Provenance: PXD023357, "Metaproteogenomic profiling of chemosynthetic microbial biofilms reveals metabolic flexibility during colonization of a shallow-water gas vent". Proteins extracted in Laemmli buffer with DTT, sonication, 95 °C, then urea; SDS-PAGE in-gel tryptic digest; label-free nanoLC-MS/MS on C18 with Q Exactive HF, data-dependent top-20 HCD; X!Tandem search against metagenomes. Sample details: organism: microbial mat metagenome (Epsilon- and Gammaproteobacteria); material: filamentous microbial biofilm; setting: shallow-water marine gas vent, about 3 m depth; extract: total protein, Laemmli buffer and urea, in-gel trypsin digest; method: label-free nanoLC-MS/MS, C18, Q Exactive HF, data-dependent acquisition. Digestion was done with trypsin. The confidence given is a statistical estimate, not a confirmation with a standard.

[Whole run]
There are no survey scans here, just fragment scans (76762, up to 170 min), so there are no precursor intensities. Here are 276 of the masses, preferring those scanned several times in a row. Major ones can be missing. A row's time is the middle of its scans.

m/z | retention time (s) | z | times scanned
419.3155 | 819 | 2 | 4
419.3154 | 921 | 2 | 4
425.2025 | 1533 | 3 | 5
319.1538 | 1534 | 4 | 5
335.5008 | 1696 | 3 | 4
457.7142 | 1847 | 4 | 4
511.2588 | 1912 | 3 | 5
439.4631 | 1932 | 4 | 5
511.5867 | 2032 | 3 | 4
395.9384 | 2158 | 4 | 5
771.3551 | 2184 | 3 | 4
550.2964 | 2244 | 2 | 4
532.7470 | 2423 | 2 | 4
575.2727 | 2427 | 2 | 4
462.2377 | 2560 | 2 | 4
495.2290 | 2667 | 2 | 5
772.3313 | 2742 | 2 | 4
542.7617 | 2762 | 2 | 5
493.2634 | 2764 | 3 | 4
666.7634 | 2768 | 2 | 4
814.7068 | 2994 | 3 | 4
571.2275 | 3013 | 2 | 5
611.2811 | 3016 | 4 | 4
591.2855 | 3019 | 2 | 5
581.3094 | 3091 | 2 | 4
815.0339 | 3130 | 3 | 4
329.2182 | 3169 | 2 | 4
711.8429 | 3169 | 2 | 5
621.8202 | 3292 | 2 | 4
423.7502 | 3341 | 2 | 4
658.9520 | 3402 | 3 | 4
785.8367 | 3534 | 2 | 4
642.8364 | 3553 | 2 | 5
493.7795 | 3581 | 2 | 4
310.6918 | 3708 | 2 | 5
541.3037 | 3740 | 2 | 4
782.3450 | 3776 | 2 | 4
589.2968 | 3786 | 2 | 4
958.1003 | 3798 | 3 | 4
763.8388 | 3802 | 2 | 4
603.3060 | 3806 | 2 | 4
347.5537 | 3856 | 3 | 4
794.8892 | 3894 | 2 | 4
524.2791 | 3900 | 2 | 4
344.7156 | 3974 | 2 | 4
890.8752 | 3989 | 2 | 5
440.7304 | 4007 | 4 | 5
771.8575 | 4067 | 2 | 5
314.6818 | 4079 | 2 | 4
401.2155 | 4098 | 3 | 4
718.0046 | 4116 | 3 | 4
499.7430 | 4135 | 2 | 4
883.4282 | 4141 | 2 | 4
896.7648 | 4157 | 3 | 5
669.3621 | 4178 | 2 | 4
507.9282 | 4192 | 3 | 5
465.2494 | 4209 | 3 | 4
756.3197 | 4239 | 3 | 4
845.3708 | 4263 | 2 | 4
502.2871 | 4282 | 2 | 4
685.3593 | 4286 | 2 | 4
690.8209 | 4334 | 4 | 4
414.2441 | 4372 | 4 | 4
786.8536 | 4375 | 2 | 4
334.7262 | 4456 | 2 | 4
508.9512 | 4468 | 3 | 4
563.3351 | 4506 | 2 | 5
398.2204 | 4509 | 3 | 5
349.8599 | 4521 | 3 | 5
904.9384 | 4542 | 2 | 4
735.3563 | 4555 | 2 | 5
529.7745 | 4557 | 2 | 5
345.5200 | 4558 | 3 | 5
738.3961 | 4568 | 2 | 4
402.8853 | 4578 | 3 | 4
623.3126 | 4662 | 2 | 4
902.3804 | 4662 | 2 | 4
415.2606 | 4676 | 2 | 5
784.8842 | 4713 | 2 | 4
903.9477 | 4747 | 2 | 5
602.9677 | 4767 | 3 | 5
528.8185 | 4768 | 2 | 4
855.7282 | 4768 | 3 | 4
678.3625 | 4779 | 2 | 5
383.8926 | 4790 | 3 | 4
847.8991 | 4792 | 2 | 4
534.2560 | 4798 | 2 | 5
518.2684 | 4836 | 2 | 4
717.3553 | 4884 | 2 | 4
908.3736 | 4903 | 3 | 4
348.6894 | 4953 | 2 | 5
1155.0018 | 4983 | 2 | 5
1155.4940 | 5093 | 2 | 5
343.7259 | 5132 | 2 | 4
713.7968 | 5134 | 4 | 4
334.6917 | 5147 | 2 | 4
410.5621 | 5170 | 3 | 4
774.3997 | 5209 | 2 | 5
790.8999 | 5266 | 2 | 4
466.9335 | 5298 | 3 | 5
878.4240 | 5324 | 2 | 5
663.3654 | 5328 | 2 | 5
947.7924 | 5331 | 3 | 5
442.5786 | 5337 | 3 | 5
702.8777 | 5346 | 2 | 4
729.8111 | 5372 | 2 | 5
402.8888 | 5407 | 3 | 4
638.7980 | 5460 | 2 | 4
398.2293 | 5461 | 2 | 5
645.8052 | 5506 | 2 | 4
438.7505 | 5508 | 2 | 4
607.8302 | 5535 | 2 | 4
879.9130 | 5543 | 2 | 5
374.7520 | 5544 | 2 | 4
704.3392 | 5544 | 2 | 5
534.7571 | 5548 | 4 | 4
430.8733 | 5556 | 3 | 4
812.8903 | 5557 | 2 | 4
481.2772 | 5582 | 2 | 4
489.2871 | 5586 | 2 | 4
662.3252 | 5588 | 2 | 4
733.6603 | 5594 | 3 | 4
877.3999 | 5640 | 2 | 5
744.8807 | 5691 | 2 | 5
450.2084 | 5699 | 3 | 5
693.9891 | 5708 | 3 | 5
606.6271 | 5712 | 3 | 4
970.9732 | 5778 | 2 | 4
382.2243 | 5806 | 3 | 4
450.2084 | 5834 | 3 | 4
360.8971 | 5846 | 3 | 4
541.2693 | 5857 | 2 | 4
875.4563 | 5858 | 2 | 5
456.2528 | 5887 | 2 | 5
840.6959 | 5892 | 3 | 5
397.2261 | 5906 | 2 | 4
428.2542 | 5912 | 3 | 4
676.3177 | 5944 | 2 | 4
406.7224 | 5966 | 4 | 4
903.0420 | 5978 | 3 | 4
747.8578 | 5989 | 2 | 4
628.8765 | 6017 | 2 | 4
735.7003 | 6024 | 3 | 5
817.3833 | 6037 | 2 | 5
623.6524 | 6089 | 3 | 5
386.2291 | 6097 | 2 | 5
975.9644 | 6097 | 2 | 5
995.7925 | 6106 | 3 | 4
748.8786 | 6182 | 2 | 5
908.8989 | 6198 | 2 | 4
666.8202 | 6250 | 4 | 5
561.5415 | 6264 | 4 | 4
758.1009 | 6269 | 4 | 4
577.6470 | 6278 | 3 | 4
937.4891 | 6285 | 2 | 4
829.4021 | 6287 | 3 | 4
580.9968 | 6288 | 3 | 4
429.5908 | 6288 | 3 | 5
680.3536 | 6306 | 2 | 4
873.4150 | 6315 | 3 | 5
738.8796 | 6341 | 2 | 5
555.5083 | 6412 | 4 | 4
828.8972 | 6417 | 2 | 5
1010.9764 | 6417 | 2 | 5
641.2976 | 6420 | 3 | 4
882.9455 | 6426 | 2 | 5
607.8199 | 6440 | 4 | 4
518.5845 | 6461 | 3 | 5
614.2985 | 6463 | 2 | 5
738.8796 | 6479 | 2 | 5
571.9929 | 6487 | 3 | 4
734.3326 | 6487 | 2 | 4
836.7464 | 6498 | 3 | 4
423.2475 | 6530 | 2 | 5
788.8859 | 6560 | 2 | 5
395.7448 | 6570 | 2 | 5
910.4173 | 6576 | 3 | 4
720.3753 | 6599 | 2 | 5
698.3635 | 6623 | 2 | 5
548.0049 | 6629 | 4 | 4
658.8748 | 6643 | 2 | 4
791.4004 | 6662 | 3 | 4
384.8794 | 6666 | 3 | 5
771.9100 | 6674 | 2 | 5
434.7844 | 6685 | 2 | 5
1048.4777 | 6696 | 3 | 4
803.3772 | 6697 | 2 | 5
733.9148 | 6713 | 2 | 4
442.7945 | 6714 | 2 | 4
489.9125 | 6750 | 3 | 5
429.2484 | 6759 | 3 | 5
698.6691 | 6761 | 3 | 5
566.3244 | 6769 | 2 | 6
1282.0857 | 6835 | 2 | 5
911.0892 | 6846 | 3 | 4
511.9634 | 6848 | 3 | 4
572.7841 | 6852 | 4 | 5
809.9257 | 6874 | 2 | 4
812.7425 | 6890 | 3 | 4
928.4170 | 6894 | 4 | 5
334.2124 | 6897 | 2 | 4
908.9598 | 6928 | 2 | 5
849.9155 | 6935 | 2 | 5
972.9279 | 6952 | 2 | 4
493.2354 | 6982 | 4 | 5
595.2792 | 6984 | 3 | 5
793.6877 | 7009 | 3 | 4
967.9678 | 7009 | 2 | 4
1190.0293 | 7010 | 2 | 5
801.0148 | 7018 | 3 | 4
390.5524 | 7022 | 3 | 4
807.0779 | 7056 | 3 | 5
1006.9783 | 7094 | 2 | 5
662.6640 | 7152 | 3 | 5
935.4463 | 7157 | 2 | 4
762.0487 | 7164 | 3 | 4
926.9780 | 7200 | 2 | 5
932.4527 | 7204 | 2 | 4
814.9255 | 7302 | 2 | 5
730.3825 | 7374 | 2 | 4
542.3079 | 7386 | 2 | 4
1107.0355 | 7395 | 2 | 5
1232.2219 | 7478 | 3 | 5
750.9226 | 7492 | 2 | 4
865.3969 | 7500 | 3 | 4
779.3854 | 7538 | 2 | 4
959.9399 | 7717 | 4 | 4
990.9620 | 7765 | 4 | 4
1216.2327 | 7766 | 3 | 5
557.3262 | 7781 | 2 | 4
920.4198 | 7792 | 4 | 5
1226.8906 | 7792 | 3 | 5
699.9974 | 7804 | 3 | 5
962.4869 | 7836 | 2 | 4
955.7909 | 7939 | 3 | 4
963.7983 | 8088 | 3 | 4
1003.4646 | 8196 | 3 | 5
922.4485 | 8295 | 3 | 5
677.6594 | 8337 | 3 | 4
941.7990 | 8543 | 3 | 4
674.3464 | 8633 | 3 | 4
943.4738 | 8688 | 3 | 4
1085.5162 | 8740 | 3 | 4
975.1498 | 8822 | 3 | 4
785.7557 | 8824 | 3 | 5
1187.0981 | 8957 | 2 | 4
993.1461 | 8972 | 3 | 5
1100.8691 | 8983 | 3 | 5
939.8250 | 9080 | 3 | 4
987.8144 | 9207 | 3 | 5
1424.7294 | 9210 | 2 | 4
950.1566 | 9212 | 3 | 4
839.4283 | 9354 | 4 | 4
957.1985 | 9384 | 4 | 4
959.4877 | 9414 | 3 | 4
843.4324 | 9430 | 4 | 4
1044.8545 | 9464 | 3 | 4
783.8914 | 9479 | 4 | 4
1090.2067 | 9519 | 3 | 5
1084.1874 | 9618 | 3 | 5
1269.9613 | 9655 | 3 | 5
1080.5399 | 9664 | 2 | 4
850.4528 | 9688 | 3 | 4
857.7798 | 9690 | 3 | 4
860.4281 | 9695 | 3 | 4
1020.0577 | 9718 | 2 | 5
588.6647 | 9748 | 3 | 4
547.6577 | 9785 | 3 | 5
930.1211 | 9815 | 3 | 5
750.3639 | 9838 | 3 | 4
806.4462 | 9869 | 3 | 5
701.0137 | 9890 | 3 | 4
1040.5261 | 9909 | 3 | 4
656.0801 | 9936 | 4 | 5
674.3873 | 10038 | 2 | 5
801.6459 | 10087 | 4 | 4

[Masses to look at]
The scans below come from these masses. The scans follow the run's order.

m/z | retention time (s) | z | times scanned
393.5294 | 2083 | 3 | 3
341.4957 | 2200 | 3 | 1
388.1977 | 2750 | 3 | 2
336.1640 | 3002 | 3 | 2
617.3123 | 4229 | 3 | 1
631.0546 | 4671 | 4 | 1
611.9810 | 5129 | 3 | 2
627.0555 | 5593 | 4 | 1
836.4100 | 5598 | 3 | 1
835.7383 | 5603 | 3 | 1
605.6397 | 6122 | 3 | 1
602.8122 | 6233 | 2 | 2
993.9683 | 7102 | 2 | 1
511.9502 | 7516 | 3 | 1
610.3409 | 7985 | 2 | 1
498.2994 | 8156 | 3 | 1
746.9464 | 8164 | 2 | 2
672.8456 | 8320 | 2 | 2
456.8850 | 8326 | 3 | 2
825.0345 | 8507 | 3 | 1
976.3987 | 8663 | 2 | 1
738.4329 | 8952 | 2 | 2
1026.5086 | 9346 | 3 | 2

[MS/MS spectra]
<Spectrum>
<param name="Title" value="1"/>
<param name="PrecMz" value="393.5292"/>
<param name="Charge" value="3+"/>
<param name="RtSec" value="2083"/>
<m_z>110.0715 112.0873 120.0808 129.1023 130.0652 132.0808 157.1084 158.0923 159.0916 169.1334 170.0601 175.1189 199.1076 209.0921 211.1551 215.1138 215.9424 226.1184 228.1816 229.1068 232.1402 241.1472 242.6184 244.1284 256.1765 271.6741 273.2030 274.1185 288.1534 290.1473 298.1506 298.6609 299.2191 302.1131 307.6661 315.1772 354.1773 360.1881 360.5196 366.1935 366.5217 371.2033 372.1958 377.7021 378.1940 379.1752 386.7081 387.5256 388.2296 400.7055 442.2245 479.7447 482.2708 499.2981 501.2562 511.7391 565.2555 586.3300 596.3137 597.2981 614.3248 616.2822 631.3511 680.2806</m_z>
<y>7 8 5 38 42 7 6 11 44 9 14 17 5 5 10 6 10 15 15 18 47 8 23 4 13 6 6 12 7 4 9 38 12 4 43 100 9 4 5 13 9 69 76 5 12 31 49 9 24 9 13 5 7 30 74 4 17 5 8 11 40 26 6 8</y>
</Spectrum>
Match: RVDKDWM[Oxidation]GR - 99%
Ion assignments: 175.1189 (y(1) +R), 232.1402 (y(2) +G), 379.1752 (y(3) +M[Oxidation]), 565.2555 (y(4) +W), 680.2806 (y(5) +D), 511.7391 (y(8)²⁺ +VDK), 256.1765 (b(2) +RV), 371.2033 (b(3) +D), 499.2981 (b(4) +K), 614.3248 (b(5) +D), 307.6661 (b(5)²⁺), 400.7055 (b(6)²⁺ +W), 157.1084 (y(1)-H2O), 158.0923 (y(1)-NH3), 215.1138 (y(2)-NH3), 315.1772 (y(3)-CH4SO), 501.2562 (y(4)-CH4SO), 616.2822 (y(5)-CH4SO), 120.0808 (b(2)-NH3²⁺), 354.1773 (b(3)-NH3), 482.2708 (b(4)-NH3), 241.1472 (b(4)-H2O²⁺), 596.3137 (b(5)-H2O), 597.2981 (b(5)-NH3), 298.6609 (b(5)-H2O²⁺), 228.1816 (a(2)), 586.3300 (a(5)), 372.1958 (parent-CH4SO³⁺), 387.5256 (parent-H2O³⁺), 244.1284 (internal DK), 274.1185 (internal DW-CO), 302.1131 (internal DW), 112.0873 (imm(R-NH3)), 159.0916 (imm(W))

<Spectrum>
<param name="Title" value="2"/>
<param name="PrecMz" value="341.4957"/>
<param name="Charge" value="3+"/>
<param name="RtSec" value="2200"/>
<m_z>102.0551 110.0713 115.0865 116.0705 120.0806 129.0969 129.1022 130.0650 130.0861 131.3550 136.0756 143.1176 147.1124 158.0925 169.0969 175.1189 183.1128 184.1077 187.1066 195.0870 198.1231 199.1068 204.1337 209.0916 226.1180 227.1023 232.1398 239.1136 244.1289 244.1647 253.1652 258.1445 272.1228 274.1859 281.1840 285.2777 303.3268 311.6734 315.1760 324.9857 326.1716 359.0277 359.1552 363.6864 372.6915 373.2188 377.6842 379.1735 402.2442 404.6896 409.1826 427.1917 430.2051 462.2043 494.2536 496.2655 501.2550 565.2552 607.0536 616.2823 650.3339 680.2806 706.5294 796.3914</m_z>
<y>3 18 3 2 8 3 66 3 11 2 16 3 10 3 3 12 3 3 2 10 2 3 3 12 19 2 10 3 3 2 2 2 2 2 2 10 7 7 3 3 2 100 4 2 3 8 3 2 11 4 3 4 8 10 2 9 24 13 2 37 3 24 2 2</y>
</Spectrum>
Compared with scan 1, the neutral mass is about 156.10 Da lighter. Recurring here: scan 1's y(1), y(2), y(3), y(4) and y(5).
Match: VDKDWM[Oxidation]GR - 90%
Ion assignments: 175.1189 (y(1) +R), 232.1398 (y(2) +G), 379.1735 (y(3) +M[Oxidation]), 565.2552 (y(4) +W), 680.2806 (y(5) +D), 404.6896 (y(6)²⁺ +K), 462.2043 (y(7)²⁺ +D), 158.0925 (y(1)-NH3), 315.1760 (y(3)-CH4SO), 501.2550 (y(4)-CH4SO), 616.2823 (y(5)-CH4SO), 372.6915 (y(6)-CH4SO²⁺), 430.2051 (y(7)-CH4SO²⁺), 326.1716 (b(3)-NH3), 187.1066 (a(2))

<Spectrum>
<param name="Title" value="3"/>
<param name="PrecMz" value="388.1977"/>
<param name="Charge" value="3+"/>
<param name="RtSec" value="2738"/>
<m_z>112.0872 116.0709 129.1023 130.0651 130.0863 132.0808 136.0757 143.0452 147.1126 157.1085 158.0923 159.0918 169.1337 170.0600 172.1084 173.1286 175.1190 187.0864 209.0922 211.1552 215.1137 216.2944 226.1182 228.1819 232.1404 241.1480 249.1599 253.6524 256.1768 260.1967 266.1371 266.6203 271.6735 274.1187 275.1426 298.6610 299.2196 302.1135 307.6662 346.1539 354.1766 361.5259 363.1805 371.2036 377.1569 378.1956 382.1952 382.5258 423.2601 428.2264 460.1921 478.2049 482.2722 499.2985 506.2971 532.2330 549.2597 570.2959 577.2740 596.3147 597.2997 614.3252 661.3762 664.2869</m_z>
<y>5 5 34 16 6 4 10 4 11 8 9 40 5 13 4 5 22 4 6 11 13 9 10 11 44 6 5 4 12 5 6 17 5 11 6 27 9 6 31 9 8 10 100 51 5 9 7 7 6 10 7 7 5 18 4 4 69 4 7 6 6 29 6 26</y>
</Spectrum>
Against scan 1, this peptide measures about 15.99 Da lighter. Shared peaks include scan 1's b(2), b(3), b(4), b(5), b(5)²⁺, y(1) and y(2). Shifted by that mass: scan 1's y(3) to 363.1805, y(4) to 549.2597, y(5) to 664.2869.
Match: RVDKDWMGR - 99%
Ion assignments: 175.1190 (y(1) +R), 232.1404 (y(2) +G), 363.1805 (y(3) +M), 549.2597 (y(4) +W), 664.2869 (y(5) +D), 256.1768 (b(2) +RV), 371.2036 (b(3) +D), 499.2985 (b(4) +K), 614.3252 (b(5) +D), 307.6662 (b(5)²⁺), 157.1085 (y(1)-H2O), 158.0923 (y(1)-NH3), 215.1137 (y(2)-NH3), 346.1539 (y(3)-NH3), 532.2330 (y(4)-NH3), 266.6203 (y(4)-NH3²⁺), 354.1766 (b(3)-NH3), 482.2722 (b(4)-NH3), 241.1480 (b(4)-H2O²⁺), 596.3147 (b(5)-H2O), 597.2997 (b(5)-NH3), 298.6610 (b(5)-H2O²⁺), 228.1819 (a(2)), 382.1952 (parent-H2O³⁺), 382.5258 (parent-NH3³⁺), 274.1187 (internal DW-CO), 302.1135 (internal DW), 112.0872 (imm(R-NH3)), 159.0918 (imm(W))

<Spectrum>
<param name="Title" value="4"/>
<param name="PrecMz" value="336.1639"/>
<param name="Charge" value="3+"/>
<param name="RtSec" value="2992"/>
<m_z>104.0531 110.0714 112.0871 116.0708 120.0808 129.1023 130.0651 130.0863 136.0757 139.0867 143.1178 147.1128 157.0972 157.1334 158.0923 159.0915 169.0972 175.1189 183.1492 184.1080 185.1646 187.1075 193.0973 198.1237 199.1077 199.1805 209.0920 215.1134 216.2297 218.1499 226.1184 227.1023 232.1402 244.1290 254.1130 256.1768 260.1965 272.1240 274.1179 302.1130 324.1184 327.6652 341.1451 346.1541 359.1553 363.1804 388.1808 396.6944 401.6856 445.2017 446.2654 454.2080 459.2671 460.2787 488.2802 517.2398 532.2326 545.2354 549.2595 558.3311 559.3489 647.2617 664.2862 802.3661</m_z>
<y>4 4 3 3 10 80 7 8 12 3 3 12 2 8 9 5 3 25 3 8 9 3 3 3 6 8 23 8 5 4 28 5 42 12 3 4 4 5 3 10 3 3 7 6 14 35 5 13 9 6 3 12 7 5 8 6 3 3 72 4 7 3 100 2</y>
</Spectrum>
Compared with scan 2, this peptide measures about 16.00 Da lighter. Shared peaks include that scan's y(1) and y(2). Shifted by that mass, divided by the ion's charge: that scan's y(3) to 363.1804, y(4) to 549.2595, y(5) to 664.2862, y(6)²⁺ to 396.6944, y(7)²⁺ to 454.2080.
Match: VDKDWMGR - 99%
Ion assignments: 175.1189 (y(1) +R), 232.1402 (y(2) +G), 363.1804 (y(3) +M), 549.2595 (y(4) +W), 664.2862 (y(5) +D), 396.6944 (y(6)²⁺ +K), 454.2080 (y(7)²⁺ +D), 158.0923 (y(1)-NH3), 215.1134 (y(2)-NH3), 346.1541 (y(3)-NH3), 532.2326 (y(4)-NH3), 647.2617 (y(5)-NH3), 445.2017 (y(7)-H2O²⁺), 187.1075 (a(2)), 244.1290 (internal DK), 274.1179 (internal DW-CO), 302.1130 (internal DW), 359.1553 (internal DKD), 545.2354 (internal DKDW), 104.0531 (imm(M)), 112.0871 (imm(R-NH3)), 159.0915 (imm(W))

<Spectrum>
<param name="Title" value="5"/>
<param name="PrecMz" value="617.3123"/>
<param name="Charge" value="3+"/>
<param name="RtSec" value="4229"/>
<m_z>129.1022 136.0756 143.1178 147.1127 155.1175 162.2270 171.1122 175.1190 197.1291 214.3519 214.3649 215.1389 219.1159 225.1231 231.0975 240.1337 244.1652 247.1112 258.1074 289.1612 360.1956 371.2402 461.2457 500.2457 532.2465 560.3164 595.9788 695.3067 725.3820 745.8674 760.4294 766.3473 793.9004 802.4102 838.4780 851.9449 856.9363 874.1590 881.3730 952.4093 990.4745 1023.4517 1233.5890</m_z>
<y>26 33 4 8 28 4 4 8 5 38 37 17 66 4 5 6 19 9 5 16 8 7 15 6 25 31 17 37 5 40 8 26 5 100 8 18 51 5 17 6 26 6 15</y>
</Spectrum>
Match: M[Oxidation]VLTRPIAADAYNENR - 99%
Ion assignments: 175.1190 (y(1) +R), 289.1612 (y(2) +N), 532.2465 (y(4) +NE), 695.3067 (y(5) +Y), 766.3473 (y(6) +A), 881.3730 (y(7) +D), 952.4093 (y(8) +A), 1023.4517 (y(9) +A), 1233.5890 (y(11) +PI), 745.8674 (y(13)²⁺ +TR), 802.4102 (y(14)²⁺ +L), 851.9449 (y(15)²⁺ +V), 247.1112 (b(2) +M[Oxidation]V), 360.1956 (b(3) +L), 461.2457 (b(4) +T), 793.9004 (y(14)-NH3²⁺), 219.1159 (a(2)), 595.9788 (parent-CH4SO³⁺), 197.1291 (internal LT-H2O), 215.1389 (internal LT), 258.1074 (internal AAD), 371.2402 (internal LTR), 136.0756 (imm(Y))

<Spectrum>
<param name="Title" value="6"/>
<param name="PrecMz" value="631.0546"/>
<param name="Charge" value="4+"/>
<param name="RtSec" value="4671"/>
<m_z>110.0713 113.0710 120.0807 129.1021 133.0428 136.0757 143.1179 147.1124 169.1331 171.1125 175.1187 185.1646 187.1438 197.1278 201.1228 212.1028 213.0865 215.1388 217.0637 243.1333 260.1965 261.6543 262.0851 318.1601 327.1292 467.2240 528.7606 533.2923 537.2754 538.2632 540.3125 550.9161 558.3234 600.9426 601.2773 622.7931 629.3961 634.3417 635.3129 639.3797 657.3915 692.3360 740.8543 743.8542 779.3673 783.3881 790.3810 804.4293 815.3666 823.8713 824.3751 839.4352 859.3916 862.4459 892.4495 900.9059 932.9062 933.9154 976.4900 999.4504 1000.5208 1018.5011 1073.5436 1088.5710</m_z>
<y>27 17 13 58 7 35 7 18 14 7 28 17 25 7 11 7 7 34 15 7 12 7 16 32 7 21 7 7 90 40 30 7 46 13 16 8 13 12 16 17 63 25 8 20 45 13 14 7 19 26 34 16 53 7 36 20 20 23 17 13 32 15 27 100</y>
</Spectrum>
Match: KLGATSVM[Oxidation]AC[Carbamidomethyl]C[Carbamidomethyl]THPVLSGPAYER - 99%
Ion assignments: 175.1187 (y(1) +R), 467.2240 (y(3) +YE), 538.2632 (y(4) +A), 635.3129 (y(5) +P), 318.1601 (y(5)²⁺), 692.3360 (y(6) +G), 779.3673 (y(7) +S), 892.4495 (y(8) +L), 1088.5710 (y(10) +PV), 743.8542 (y(13)²⁺ +C[Carbamidomethyl]TH), 823.8713 (y(14)²⁺ +C[Carbamidomethyl]), 859.3916 (y(15)²⁺ +A), 932.9062 (y(16)²⁺ +M[Oxidation]), 558.3234 (b(6)), 657.3915 (b(7) +V), 804.4293 (b(8) +M[Oxidation]), 900.9059 (y(16)-CH4SO²⁺), 540.3125 (b(6)-H2O), 639.3797 (b(7)-H2O), 629.3961 (a(7)), 143.1179 (internal LG-CO), 169.1331 (internal PV-CO), 171.1125 (internal LG), 197.1278 (internal PV), 201.1228 (internal LS), 262.0851 (internal C[Carbamidomethyl]T), 110.0713 (imm(H)), 133.0428 (imm(C(cam))), 136.0757 (imm(Y)), 824.3751 (y(14)²⁺ 13C)

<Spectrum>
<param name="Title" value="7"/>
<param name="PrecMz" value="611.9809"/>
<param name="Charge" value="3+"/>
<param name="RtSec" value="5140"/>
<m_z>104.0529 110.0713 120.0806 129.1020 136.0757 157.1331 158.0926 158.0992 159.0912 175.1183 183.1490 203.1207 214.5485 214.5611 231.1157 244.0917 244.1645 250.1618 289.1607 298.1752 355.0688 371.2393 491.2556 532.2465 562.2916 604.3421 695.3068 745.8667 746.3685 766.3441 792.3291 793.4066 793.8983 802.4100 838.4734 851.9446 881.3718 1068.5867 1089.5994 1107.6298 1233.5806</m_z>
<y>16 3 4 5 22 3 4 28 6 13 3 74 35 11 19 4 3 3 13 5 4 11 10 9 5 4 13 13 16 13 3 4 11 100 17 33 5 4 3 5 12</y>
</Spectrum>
Compared with scan 5, this peptide measures about 15.99 Da lighter. Recurring here: scan 5's y(4), y(5), y(6), y(7), y(11), y(13)²⁺, y(14)²⁺ and y(15)²⁺. Shifted by that mass: scan 5's b(2) to 231.1157.
Match: MVLTRPIAADAYNENR - 99%
Ion assignments: 175.1183 (y(1) +R), 289.1607 (y(2) +N), 532.2465 (y(4) +NE), 695.3068 (y(5) +Y), 766.3441 (y(6) +A), 881.3718 (y(7) +D), 1233.5806 (y(11)), 745.8667 (y(13)²⁺ +TR), 802.4100 (y(14)²⁺ +L), 851.9446 (y(15)²⁺ +V), 231.1157 (b(2) +MV), 1068.5867 (b(10)), 158.0926 (y(1)-NH3), 793.4066 (y(14)-H2O²⁺), 793.8983 (y(14)-NH3²⁺), 203.1207 (a(2)), 244.0917 (internal NE), 371.2393 (internal LTR), 104.0529 (imm(M)), 136.0757 (imm(Y)), 746.3685 (y(13)²⁺ 13C)

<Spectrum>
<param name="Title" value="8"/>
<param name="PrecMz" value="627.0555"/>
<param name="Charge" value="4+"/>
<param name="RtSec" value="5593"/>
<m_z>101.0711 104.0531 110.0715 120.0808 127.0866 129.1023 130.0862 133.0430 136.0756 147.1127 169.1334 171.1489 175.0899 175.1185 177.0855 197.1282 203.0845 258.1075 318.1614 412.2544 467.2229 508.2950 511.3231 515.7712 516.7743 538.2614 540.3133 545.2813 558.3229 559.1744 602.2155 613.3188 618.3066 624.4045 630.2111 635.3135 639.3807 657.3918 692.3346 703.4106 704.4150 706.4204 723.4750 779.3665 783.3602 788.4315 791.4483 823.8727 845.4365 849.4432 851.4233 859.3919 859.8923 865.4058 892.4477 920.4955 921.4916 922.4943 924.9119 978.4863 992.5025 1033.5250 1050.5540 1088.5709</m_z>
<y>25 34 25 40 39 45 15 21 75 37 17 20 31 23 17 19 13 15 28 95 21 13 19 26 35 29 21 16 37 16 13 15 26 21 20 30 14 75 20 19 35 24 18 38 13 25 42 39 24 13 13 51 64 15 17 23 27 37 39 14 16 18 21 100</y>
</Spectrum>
Against scan 6, the neutral mass is about 16.00 Da lighter. The peaks in common include that scan's y(5), y(5)²⁺, y(6), y(7), y(8), y(10), y(14)²⁺ and y(15)²⁺. Moved by the same mass, divided by the ion's charge: that scan's b(8) to 788.4315, y(16)²⁺ to 924.9119.
Match: KLGATSVMAC[Carbamidomethyl]C[Carbamidomethyl]THPVLSGPAYER - 99%
Ion assignments: 175.1185 (y(1) +R), 467.2229 (y(3) +YE), 538.2614 (y(4) +A), 635.3135 (y(5) +P), 318.1614 (y(5)²⁺), 692.3346 (y(6) +G), 779.3665 (y(7) +S), 892.4477 (y(8) +L), 1088.5709 (y(10) +PV), 613.3188 (y(11)²⁺ +H), 823.8727 (y(14)²⁺ +C[Carbamidomethyl]C[Carbamidomethyl]T), 859.3919 (y(15)²⁺ +A), 924.9119 (y(16)²⁺ +M), 558.3229 (b(6)), 657.3918 (b(7) +V), 788.4315 (b(8) +M), 540.3133 (b(6)-H2O), 639.3807 (b(7)-H2O), 169.1334 (internal PV-CO), 175.0899 (internal MA-CO), 197.1282 (internal PV), 203.0845 (internal MA), 559.1744 (internal C[Carbamidomethyl]C[Carbamidomethyl]TH), 104.0531 (imm(M)), 110.0715 (imm(H)), 133.0430 (imm(C(cam))), 136.0756 (imm(Y)), 859.8923 (y(15)²⁺ 13C)

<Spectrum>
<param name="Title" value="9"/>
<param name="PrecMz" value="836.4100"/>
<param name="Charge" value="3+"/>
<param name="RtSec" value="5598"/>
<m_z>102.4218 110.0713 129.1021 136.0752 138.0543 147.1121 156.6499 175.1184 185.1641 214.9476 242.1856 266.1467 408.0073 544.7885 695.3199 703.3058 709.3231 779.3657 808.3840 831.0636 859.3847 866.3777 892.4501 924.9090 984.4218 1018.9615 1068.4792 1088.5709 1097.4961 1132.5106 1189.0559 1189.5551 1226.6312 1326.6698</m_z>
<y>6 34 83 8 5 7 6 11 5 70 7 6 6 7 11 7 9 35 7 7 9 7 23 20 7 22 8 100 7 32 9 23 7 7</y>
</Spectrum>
Match: KLGATSVMAC[Carbamidomethyl]C[Carbamidomethyl]THPVLSGPAYER isolated at M+2 - 90%
Ion assignments: 175.1184 (y(1) +R), 779.3657 (y(7)), 892.4501 (y(8) +L), 1088.5709 (y(10) +PV), 544.7885 (y(10)²⁺), 1326.6698 (y(12) +TH), 859.3847 (y(15)²⁺ +AC[Carbamidomethyl]C[Carbamidomethyl]), 924.9090 (y(16)²⁺ +M), 1068.4792 (y(19)²⁺ +TSV), 1132.5106 (y(21)²⁺ +GA), 1189.0559 (y(22)²⁺ +L), 242.1856 (b(2) +KL), 709.3231 (b(13)²⁺), 110.0713 (imm(H)), 136.0752 (imm(Y)), 1189.5551 (y(22)²⁺ 13C)

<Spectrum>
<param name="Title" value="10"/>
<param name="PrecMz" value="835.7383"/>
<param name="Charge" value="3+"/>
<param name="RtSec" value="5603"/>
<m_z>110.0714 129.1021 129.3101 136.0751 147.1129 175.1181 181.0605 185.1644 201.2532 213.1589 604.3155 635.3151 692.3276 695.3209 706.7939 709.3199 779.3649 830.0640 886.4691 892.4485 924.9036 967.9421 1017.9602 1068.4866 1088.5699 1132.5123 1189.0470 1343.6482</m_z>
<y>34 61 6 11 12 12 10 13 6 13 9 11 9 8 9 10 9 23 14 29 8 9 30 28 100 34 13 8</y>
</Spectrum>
The same neutral mass as scan 8, in a different charge state and at about the same time. Shared peaks include that scan's y(1), y(5), y(6), y(7), y(8), y(10) and y(16)²⁺.
Match: KLGATSVMAC[Carbamidomethyl]C[Carbamidomethyl]THPVLSGPAYER - 99%
Ion assignments: 175.1181 (y(1) +R), 635.3151 (y(5)), 692.3276 (y(6) +G), 779.3649 (y(7) +S), 892.4485 (y(8) +L), 1088.5699 (y(10) +PV), 924.9036 (y(16)²⁺), 1017.9602 (y(18)²⁺ +SV), 1068.4866 (y(19)²⁺ +T), 1132.5123 (y(21)²⁺ +GA), 1189.0470 (y(22)²⁺ +L), 709.3199 (b(13)²⁺), 604.3155 (y(11)-H2O²⁺), 830.0640 (parent-NH3³⁺), 185.1644 (internal VL-CO), 213.1589 (internal VL), 110.0714 (imm(H)), 136.0751 (imm(Y))

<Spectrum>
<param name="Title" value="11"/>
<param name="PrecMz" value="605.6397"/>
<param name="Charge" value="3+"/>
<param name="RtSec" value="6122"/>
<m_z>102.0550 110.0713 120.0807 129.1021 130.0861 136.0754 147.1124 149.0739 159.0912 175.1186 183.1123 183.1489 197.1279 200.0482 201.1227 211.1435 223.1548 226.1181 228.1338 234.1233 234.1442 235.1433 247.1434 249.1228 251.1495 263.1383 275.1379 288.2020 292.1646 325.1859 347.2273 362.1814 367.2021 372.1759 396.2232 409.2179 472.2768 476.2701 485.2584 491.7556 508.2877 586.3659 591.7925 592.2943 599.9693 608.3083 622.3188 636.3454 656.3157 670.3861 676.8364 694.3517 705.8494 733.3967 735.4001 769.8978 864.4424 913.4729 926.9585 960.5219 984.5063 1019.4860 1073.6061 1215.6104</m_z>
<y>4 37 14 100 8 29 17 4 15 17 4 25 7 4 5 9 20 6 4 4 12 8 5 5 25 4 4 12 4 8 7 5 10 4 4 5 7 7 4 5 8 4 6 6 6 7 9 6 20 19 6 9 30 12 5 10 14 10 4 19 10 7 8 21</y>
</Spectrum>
Match: EFKVEAEVGAPQVAYR with a sodium ion in place of a proton (+21.982 Da); the site is not settled - 90%
Ion assignments: 175.1186 (y(1) +R), 409.2179 (y(3) +AY), 508.2877 (y(4) +V), 636.3454 (y(5) +Q), 733.3967 (y(6) +P), 367.2021 (y(6)²⁺), 960.5219 (y(9) +VGA), 591.7925 (y(11)²⁺ +AE[Cation:Na]), 656.3157 (y(12)²⁺ +E), 705.8494 (y(13)²⁺ +V), 769.8978 (y(14)²⁺ +K), 102.0550 (a(1)), 249.1228 (a(2)), 226.1181 (internal GAP), 228.1338 (internal VGA), 325.1859 (internal PQV), 396.2232 (internal APQV), 120.0807 (imm(F)), 136.0754 (imm(Y)), 592.2943 (y(11)²⁺ 13C)

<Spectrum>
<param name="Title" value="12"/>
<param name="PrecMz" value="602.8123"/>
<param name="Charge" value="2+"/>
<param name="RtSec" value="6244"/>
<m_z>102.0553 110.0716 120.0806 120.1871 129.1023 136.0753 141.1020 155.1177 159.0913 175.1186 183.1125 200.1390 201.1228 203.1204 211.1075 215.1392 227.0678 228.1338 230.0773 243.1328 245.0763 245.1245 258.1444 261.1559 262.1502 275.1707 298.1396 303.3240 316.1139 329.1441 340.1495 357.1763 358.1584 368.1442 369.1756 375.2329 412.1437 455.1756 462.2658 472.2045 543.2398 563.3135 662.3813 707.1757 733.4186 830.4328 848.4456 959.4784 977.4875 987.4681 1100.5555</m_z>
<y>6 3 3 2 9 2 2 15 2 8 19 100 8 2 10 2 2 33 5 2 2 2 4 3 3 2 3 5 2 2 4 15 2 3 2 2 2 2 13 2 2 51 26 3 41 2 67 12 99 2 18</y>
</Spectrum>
Match: NLEDAVTSLSR - 99%
Ion assignments: 175.1186 (y(1) +R), 262.1502 (y(2) +S), 375.2329 (y(3) +L), 462.2658 (y(4) +S), 563.3135 (y(5) +T), 662.3813 (y(6) +V), 733.4186 (y(7) +A), 848.4456 (y(8) +D), 977.4875 (y(9) +E), 228.1338 (b(2) +NL), 357.1763 (b(3) +E), 472.2045 (b(4) +D), 543.2398 (b(5) +A), 245.1245 (y(2)-NH3), 830.4328 (y(8)-H2O), 959.4784 (y(9)-H2O), 211.1075 (b(2)-NH3), 340.1495 (b(3)-NH3), 455.1756 (b(4)-NH3), 200.1390 (a(2)), 183.1125 (internal VT-H2O), 201.1228 (internal VT), 215.1392 (internal LE-CO), 227.0678 (internal ED-H2O), 243.1328 (internal LE), 245.0763 (internal ED), 316.1139 (internal EDA), 358.1584 (internal LED), 102.0553 (imm(E))

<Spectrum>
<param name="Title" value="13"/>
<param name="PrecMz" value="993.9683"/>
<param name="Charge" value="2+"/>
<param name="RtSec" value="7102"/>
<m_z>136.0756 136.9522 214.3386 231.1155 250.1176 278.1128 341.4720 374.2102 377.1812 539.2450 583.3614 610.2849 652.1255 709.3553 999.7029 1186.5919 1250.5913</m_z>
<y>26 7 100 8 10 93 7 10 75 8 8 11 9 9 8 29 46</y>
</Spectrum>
Match: YNVMLDPDTEVVATM[Oxidation]GSK isolated at M+1 - 90%
Ion assignments: 539.2450 (y(5)), 610.2849 (y(6) +A), 709.3553 (y(7) +V), 1250.5913 (y(12)), 278.1128 (b(2) +YN), 377.1812 (b(3) +V), 1186.5919 (y(12)-CH4SO), 250.1176 (a(2)), 231.1155 (internal VM), 136.0756 (imm(Y))

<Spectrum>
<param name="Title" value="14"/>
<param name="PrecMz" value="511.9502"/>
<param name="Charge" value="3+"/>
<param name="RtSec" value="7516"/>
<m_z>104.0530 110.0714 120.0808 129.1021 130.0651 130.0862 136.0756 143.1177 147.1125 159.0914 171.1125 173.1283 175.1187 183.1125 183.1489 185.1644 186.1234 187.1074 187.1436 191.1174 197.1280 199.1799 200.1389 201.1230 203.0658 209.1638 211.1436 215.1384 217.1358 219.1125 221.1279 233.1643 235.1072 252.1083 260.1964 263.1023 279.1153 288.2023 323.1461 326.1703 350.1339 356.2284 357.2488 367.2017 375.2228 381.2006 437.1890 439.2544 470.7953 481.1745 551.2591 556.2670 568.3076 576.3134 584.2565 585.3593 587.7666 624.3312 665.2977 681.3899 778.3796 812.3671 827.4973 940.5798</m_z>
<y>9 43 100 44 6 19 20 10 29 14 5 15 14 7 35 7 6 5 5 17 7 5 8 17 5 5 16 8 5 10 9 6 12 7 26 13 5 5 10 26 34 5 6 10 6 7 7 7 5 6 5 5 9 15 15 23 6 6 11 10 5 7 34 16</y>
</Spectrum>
Match: ISDFMIGGKPIDLK - 99%
Ion assignments: 147.1125 (y(1) +K), 260.1964 (y(2) +L), 375.2228 (y(3) +D), 585.3593 (y(5) +PI), 827.4973 (y(8) +GGK), 940.5798 (y(9) +I), 470.7953 (y(9)²⁺), 201.1230 (b(2) +IS), 129.1021 (y(1)-H2O), 130.0862 (y(1)-NH3), 183.1125 (b(2)-H2O), 173.1283 (a(2)), 326.1703 (internal PID), 350.1339 (internal SDF), 356.2284 (internal IGGK), 439.2544 (internal PIDL), 481.1745 (internal SDFM), 104.0530 (imm(M)), 120.0808 (imm(F))

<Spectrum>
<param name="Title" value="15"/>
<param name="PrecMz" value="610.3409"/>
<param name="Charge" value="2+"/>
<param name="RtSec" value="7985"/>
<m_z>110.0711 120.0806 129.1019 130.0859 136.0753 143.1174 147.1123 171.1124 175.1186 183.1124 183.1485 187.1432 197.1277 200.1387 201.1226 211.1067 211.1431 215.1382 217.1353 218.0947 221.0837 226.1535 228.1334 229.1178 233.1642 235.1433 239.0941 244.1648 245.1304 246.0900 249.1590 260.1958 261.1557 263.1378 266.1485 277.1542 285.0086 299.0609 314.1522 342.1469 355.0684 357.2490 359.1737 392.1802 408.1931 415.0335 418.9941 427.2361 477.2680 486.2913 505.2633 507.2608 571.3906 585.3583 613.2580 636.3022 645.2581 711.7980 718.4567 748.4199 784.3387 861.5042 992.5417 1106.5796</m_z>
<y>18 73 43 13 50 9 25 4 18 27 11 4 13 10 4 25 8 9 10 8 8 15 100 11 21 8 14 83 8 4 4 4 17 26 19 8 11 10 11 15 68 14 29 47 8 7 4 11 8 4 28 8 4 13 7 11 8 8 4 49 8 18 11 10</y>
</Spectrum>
Match: LNMIYVEIPK - 99%
Ion assignments: 147.1123 (y(1) +K), 244.1648 (y(2) +P), 357.2490 (y(3) +I), 486.2913 (y(4) +E), 585.3583 (y(5) +V), 748.4199 (y(6) +Y), 861.5042 (y(7) +I), 992.5417 (y(8) +M), 1106.5796 (y(9) +N), 228.1334 (b(2) +LN), 359.1737 (b(3) +M), 129.1019 (y(1)-H2O), 130.0859 (y(1)-NH3), 226.1535 (y(2)-H2O), 211.1067 (b(2)-NH3), 342.1469 (b(3)-NH3), 200.1387 (a(2)), 183.1485 (internal IP-CO), 201.1226 (internal VE-CO), 211.1431 (internal IP), 217.1353 (internal MI-CO), 218.0947 (internal NM-CO), 229.1178 (internal VE), 235.1433 (internal YV-CO), 245.1304 (internal MI), 246.0900 (internal NM), 249.1590 (internal IY-CO), 263.1378 (internal YV), 277.1542 (internal IY), 392.1802 (internal YVE), 408.1931 (internal MIY), 505.2633 (internal IYVE), 507.2608 (internal MIYV), 136.0753 (imm(Y))

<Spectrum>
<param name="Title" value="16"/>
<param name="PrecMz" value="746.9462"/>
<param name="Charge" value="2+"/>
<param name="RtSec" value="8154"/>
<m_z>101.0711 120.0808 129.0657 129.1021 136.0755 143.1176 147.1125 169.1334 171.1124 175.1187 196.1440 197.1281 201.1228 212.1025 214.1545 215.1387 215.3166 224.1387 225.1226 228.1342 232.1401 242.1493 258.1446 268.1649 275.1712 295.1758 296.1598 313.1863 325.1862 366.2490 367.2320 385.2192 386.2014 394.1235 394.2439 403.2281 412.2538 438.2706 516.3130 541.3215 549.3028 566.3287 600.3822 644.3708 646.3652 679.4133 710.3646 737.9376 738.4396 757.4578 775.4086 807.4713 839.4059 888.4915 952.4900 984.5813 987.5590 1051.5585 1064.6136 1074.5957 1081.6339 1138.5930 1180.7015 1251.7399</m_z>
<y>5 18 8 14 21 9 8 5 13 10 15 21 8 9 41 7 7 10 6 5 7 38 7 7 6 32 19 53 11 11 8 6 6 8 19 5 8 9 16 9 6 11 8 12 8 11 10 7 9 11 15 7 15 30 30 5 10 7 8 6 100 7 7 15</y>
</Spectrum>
Match: QIAVPNLLQLQQK - 99%
Ion assignments: 147.1125 (y(1) +K), 275.1712 (y(2) +Q), 403.2281 (y(3) +Q), 516.3130 (y(4) +L), 644.3708 (y(5) +Q), 757.4578 (y(6) +L), 984.5813 (y(8) +NL), 1081.6339 (y(9) +P), 541.3215 (y(9)²⁺), 1180.7015 (y(10) +V), 1251.7399 (y(11) +A), 242.1493 (b(2) +QI), 313.1863 (b(3) +A), 412.2538 (b(4) +V), 129.1021 (y(1)-H2O), 258.1446 (y(2)-NH3), 385.2192 (y(3)-H2O), 386.2014 (y(3)-NH3), 1064.6136 (y(9)-NH3), 224.1387 (b(2)-H2O), 225.1226 (b(2)-NH3), 295.1758 (b(3)-H2O), 296.1598 (b(3)-NH3), 394.2439 (b(4)-H2O), 101.0711 (a(1)), 214.1545 (a(2)), 737.9376 (parent-H2O²⁺), 143.1176 (internal AV-CO), 169.1334 (internal VP-CO), 171.1124 (internal AV), 197.1281 (internal VP), 212.1025 (internal PN), 228.1342 (internal NL), 268.1649 (internal AVP), 325.1862 (internal PNL), 438.2706 (internal PNLL), 566.3287 (internal PNLLQ), 679.4133 (internal PNLLQL), 738.4396 (parent-H2O²⁺ 13C)

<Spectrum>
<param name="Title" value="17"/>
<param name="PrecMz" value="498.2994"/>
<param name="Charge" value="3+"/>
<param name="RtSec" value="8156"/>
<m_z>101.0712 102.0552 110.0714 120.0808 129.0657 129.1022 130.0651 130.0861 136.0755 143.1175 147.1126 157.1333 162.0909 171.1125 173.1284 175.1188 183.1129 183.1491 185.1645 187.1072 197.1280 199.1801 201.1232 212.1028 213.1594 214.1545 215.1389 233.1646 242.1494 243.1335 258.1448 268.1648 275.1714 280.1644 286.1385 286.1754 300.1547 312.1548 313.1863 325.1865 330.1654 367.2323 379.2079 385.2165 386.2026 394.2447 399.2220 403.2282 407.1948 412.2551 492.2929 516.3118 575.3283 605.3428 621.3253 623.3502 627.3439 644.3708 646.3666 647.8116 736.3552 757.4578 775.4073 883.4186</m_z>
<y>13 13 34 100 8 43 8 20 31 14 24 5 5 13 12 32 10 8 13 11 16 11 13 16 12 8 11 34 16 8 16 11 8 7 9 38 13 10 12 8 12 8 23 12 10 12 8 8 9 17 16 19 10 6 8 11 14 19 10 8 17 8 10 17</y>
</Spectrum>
Same neutral mass as scan 16, at another charge and at about the same time. Recurring here: that scan's b(3), b(4), y(1), y(2), y(3), y(4), y(5) and y(6).
Match: QIAVPNLLQLQQK - 99%
Ion assignments: 147.1126 (y(1) +K), 275.1714 (y(2) +Q), 403.2282 (y(3) +Q), 516.3118 (y(4) +L), 644.3708 (y(5) +Q), 757.4578 (y(6) +L), 242.1494 (b(2) +QI), 313.1863 (b(3) +A), 412.2551 (b(4) +V), 623.3502 (b(6) +PN), 129.1022 (y(1)-H2O), 130.0861 (y(1)-NH3), 258.1448 (y(2)-NH3), 385.2165 (y(3)-H2O), 386.2026 (y(3)-NH3), 627.3439 (y(5)-NH3), 394.2447 (b(4)-H2O), 605.3428 (b(6)-H2O), 101.0712 (a(1)), 214.1545 (a(2)), 492.2929 (parent-H2O³⁺), 268.1648 (internal AVP), 325.1865 (internal PNL)

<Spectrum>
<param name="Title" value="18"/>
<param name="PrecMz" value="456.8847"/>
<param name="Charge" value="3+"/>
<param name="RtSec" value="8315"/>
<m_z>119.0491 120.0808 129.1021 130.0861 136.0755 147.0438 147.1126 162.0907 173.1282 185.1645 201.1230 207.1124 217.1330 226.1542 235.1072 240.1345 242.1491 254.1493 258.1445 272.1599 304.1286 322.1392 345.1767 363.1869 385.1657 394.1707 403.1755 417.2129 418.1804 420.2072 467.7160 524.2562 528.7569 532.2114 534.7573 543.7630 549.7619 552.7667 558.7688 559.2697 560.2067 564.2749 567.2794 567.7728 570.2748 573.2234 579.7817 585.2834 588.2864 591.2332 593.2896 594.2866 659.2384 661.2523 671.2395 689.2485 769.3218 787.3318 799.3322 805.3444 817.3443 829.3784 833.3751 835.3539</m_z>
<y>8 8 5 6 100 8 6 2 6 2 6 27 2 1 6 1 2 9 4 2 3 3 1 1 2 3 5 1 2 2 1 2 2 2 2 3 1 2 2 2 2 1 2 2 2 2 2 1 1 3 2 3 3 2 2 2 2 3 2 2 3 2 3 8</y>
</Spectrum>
Match: no confident match

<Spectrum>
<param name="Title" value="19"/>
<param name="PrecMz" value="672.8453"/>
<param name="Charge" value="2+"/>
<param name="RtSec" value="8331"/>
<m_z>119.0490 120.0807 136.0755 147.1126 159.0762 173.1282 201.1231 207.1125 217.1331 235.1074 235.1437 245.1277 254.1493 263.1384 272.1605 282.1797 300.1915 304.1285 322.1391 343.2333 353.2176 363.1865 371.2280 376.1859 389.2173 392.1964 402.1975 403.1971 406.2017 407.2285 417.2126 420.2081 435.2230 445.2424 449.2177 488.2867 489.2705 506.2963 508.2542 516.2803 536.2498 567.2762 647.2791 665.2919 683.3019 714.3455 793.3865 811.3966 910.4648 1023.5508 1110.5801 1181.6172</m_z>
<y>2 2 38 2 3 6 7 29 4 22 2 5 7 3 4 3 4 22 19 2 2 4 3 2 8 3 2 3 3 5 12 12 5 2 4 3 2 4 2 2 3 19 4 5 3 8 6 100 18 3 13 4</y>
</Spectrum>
Match: YASLVPFFGSEK - 99%
Ion assignments: 147.1126 (y(1) +K), 363.1865 (y(3) +SE), 420.2081 (y(4) +G), 567.2762 (y(5) +F), 714.3455 (y(6) +F), 811.3966 (y(7) +P), 406.2017 (y(7)²⁺), 910.4648 (y(8) +V), 1023.5508 (y(9) +L), 1110.5801 (y(10) +S), 1181.6172 (y(11) +A), 235.1074 (b(2) +YA), 322.1391 (b(3) +S), 435.2230 (b(4) +L), 402.1975 (y(4)-H2O), 793.3865 (y(7)-H2O), 304.1285 (b(3)-H2O), 417.2126 (b(4)-H2O), 516.2803 (b(5)-H2O), 207.1125 (a(2)), 407.2285 (a(4)), 159.0762 (internal AS), 173.1282 (internal SL-CO), 201.1231 (internal SL), 217.1331 (internal PF-CO), 245.1277 (internal PF), 254.1493 (internal ASL-H2O), 272.1605 (internal ASL), 282.1797 (internal SLV-H2O), 300.1915 (internal SLV), 371.2280 (internal ASLV), 392.1964 (internal PFF), 449.2177 (internal PFFG), 536.2498 (internal PFFGS), 665.2919 (internal PFFGSE), 120.0807 (imm(F)), 136.0755 (imm(Y))

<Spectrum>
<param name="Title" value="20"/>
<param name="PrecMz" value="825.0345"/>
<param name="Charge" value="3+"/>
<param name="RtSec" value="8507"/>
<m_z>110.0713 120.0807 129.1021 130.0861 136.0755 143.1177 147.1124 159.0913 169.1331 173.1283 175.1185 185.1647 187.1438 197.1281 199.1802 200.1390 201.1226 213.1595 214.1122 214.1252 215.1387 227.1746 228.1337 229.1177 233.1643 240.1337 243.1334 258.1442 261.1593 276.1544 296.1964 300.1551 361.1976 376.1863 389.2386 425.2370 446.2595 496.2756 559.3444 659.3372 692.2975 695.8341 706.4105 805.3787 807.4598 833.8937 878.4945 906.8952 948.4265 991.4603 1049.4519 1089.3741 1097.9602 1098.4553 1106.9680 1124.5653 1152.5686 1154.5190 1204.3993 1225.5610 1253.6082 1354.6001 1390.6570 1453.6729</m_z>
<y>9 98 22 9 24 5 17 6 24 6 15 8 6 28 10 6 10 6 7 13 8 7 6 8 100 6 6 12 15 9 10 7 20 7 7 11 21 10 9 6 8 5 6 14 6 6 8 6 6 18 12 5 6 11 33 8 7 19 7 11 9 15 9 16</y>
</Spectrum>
Match: no peptide assigned

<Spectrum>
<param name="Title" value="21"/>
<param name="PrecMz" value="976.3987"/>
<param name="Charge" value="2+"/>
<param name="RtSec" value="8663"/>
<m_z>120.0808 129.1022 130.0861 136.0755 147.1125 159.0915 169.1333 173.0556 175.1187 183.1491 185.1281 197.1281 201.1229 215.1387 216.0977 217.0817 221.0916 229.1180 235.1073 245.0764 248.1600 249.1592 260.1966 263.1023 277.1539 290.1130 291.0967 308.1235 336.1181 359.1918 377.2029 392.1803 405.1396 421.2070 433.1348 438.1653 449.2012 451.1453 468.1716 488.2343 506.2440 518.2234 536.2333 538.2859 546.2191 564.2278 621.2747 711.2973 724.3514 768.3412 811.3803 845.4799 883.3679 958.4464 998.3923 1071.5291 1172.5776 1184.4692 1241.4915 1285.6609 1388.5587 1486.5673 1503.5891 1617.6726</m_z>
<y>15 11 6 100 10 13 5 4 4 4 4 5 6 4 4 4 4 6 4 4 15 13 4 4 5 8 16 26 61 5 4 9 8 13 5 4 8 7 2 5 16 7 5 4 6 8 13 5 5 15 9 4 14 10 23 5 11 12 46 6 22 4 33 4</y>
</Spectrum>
Match: N[Deamidated]GYIDFGWDDFDEETK - 98%
Ion assignments: 147.1125 (y(1) +K), 248.1600 (y(2) +T), 377.2029 (y(3) +E), 506.2440 (y(4) +E), 621.2747 (y(5) +D), 768.3412 (y(6) +F), 883.3679 (y(7) +D), 998.3923 (y(8) +D), 1241.4915 (y(10) +GW), 1388.5587 (y(11) +F), 1503.5891 (y(12) +D), 173.0556 (b(2) +N[Deamidated]G), 336.1181 (b(3) +Y), 449.2012 (b(4) +I), 564.2278 (b(5) +D), 711.2973 (b(6) +F), 129.1022 (y(1)-H2O), 130.0861 (y(1)-NH3), 359.1918 (y(3)-H2O), 488.2343 (y(4)-H2O), 1486.5673 (y(12)-NH3), 546.2191 (b(5)-H2O), 308.1235 (a(3)), 421.2070 (a(4)), 536.2333 (a(5)), 201.1229 (internal ID-CO), 217.0817 (internal DE-CO), 221.0916 (internal GY), 229.1180 (internal ID), 235.1073 (internal DF-CO), 245.0764 (internal DE), 249.1592 (internal YI-CO), 263.1023 (internal DF), 277.1539 (internal YI), 392.1803 (internal YID), 120.0808 (imm(F)), 136.0755 (imm(Y)), 159.0915 (imm(W))

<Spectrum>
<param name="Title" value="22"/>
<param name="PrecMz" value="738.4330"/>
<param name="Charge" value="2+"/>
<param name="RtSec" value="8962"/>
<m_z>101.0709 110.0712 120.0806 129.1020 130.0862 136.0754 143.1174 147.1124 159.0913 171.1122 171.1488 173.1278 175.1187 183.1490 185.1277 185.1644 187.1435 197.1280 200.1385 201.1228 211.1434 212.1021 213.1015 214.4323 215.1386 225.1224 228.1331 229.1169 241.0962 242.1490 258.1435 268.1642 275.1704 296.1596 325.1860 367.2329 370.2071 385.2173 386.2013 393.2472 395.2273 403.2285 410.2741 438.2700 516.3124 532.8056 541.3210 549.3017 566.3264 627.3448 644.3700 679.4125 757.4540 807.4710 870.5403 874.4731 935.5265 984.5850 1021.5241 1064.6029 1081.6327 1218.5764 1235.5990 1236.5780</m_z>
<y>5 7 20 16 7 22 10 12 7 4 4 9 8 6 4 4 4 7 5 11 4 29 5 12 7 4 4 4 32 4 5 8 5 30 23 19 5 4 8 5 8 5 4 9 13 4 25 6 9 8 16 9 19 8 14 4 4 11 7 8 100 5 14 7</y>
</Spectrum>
Relative to scan 17, the neutral mass is about 17.02 Da lighter. The peaks in common include scan 17's y(1), y(2), y(3), y(4), y(5) and y(6). Shifted by that mass: scan 17's b(2) to 225.1224, b(3) to 296.1596, b(4) to 395.2273.
Match: [Gln->pyro-Glu]-QIAVPNLLQLQQK - 99%
Ion assignments: 147.1124 (y(1) +K), 275.1704 (y(2) +Q), 403.2285 (y(3) +Q), 516.3124 (y(4) +L), 644.3700 (y(5) +Q), 757.4540 (y(6) +L), 870.5403 (y(7) +L), 984.5850 (y(8) +N), 1081.6327 (y(9) +P), 541.3210 (y(9)²⁺), 225.1224 (b(2) +[Gln->pyro-Glu]-QI), 296.1596 (b(3) +A), 395.2273 (b(4) +V), 129.1020 (y(1)-H2O), 130.0862 (y(1)-NH3), 258.1435 (y(2)-NH3), 385.2173 (y(3)-H2O), 386.2013 (y(3)-NH3), 627.3448 (y(5)-NH3), 1064.6029 (y(9)-NH3), 532.8056 (y(9)-NH3²⁺), 197.1280 (a(2)), 268.1642 (a(3)), 367.2329 (a(4)), 143.1174 (internal AV-CO), 171.1122 (internal AV), 185.1277 (internal IA), 200.1385 (internal NL-CO), 212.1021 (internal PN), 228.1331 (internal NL), 242.1490 (internal LQ), 325.1860 (internal PNL), 370.2071 (internal QLQ), 438.2700 (internal PNLL), 566.3264 (internal PNLLQ), 679.4125 (internal PNLLQL), 101.0709 (imm(Q))

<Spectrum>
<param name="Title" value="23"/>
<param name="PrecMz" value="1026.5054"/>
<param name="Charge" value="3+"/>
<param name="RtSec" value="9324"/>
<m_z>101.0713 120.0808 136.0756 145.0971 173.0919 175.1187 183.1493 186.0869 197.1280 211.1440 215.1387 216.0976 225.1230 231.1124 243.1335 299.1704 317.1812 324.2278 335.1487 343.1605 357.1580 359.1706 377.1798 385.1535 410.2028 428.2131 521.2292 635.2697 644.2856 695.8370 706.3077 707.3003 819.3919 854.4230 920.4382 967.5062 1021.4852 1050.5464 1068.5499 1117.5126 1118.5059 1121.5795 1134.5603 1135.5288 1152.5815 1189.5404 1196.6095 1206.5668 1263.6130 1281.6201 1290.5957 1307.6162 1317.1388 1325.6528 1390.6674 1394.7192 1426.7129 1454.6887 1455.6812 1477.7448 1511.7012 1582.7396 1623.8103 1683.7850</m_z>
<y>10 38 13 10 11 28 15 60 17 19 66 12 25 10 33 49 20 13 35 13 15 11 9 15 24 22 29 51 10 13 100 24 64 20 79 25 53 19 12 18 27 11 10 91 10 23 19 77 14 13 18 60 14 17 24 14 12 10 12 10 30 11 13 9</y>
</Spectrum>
Match: ELGQPIIMHDFLTAGFTANTTLANWC[Carbamidomethyl]R - 99%
Ion assignments: 175.1187 (y(1) +R), 335.1487 (y(2) +C[Carbamidomethyl]), 521.2292 (y(3) +W), 635.2697 (y(4) +N), 706.3077 (y(5) +A), 819.3919 (y(6) +L), 410.2028 (y(6)²⁺), 920.4382 (y(7) +T), 1021.4852 (y(8) +T), 1135.5288 (y(9) +N), 1206.5668 (y(10) +A), 1307.6162 (y(11) +T), 1454.6887 (y(12) +F), 1511.7012 (y(13) +G), 1582.7396 (y(14) +A), 1683.7850 (y(15) +T), 1325.6528 (y(23)²⁺), 243.1335 (b(2) +EL), 428.2131 (b(4) +GQ), 1134.5603 (b(10)), 1281.6201 (b(11) +F), 1394.7192 (b(12) +L), 1623.8103 (b(15) +TAG), 1118.5059 (y(9)-NH3), 1189.5404 (y(10)-NH3), 1290.5957 (y(11)-NH3), 1317.1388 (y(23)-NH3²⁺), 225.1230 (b(2)-H2O), 1263.6130 (b(11)-H2O), 1477.7448 (b(13)-H2O), 215.1387 (a(2)), 145.0971 (internal TA-CO), 173.0919 (internal TA), 183.1493 (internal PI-CO), 186.0869 (internal GQ), 211.1440 (internal PI), 216.0976 (internal NT), 299.1704 (internal LGQ), 324.2278 (internal PII), 377.1798 (internal TAGF), 101.0713 (imm(Q)), 120.0808 (imm(F)), 1455.6812 (y(12) 13C)

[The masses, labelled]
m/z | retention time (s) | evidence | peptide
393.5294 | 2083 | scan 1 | RVDKDWM[Oxidation]GR
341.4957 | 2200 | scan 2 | VDKDWM[Oxidation]GR
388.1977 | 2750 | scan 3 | RVDKDWMGR
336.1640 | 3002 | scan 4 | VDKDWMGR
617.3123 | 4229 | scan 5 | M[Oxidation]VLTRPIAADAYNENR
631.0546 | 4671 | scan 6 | KLGATSVM[Oxidation]AC[Carbamidomethyl]C[Carbamidomethyl]THPVLSGPAYER
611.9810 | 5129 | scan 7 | MVLTRPIAADAYNENR
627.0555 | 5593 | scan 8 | KLGATSVMAC[Carbamidomethyl]C[Carbamidomethyl]THPVLSGPAYER
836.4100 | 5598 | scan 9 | KLGATSVMAC[Carbamidomethyl]C[Carbamidomethyl]THPVLSGPAYER isolated at M+2
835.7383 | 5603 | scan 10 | KLGATSVMAC[Carbamidomethyl]C[Carbamidomethyl]THPVLSGPAYER
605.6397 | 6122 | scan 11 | EFKVEAEVGAPQVAYR + a sodium ion in place of a proton (+21.982 Da) (site open)
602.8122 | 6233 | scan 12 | NLEDAVTSLSR
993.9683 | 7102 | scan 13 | YNVMLDPDTEVVATM[Oxidation]GSK isolated at M+1
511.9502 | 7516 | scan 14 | ISDFMIGGKPIDLK
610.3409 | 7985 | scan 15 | LNMIYVEIPK
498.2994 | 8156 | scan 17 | QIAVPNLLQLQQK
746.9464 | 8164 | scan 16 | QIAVPNLLQLQQK
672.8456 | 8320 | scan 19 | YASLVPFFGSEK
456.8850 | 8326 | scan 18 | unknown
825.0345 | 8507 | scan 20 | unknown
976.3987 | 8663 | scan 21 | N[Deamidated]GYIDFGWDDFDEETK
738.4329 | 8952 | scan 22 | [Gln->pyro-Glu]-QIAVPNLLQLQQK
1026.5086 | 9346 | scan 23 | ELGQPIIMHDFLTAGFTANTTLANWC[Carbamidomethyl]R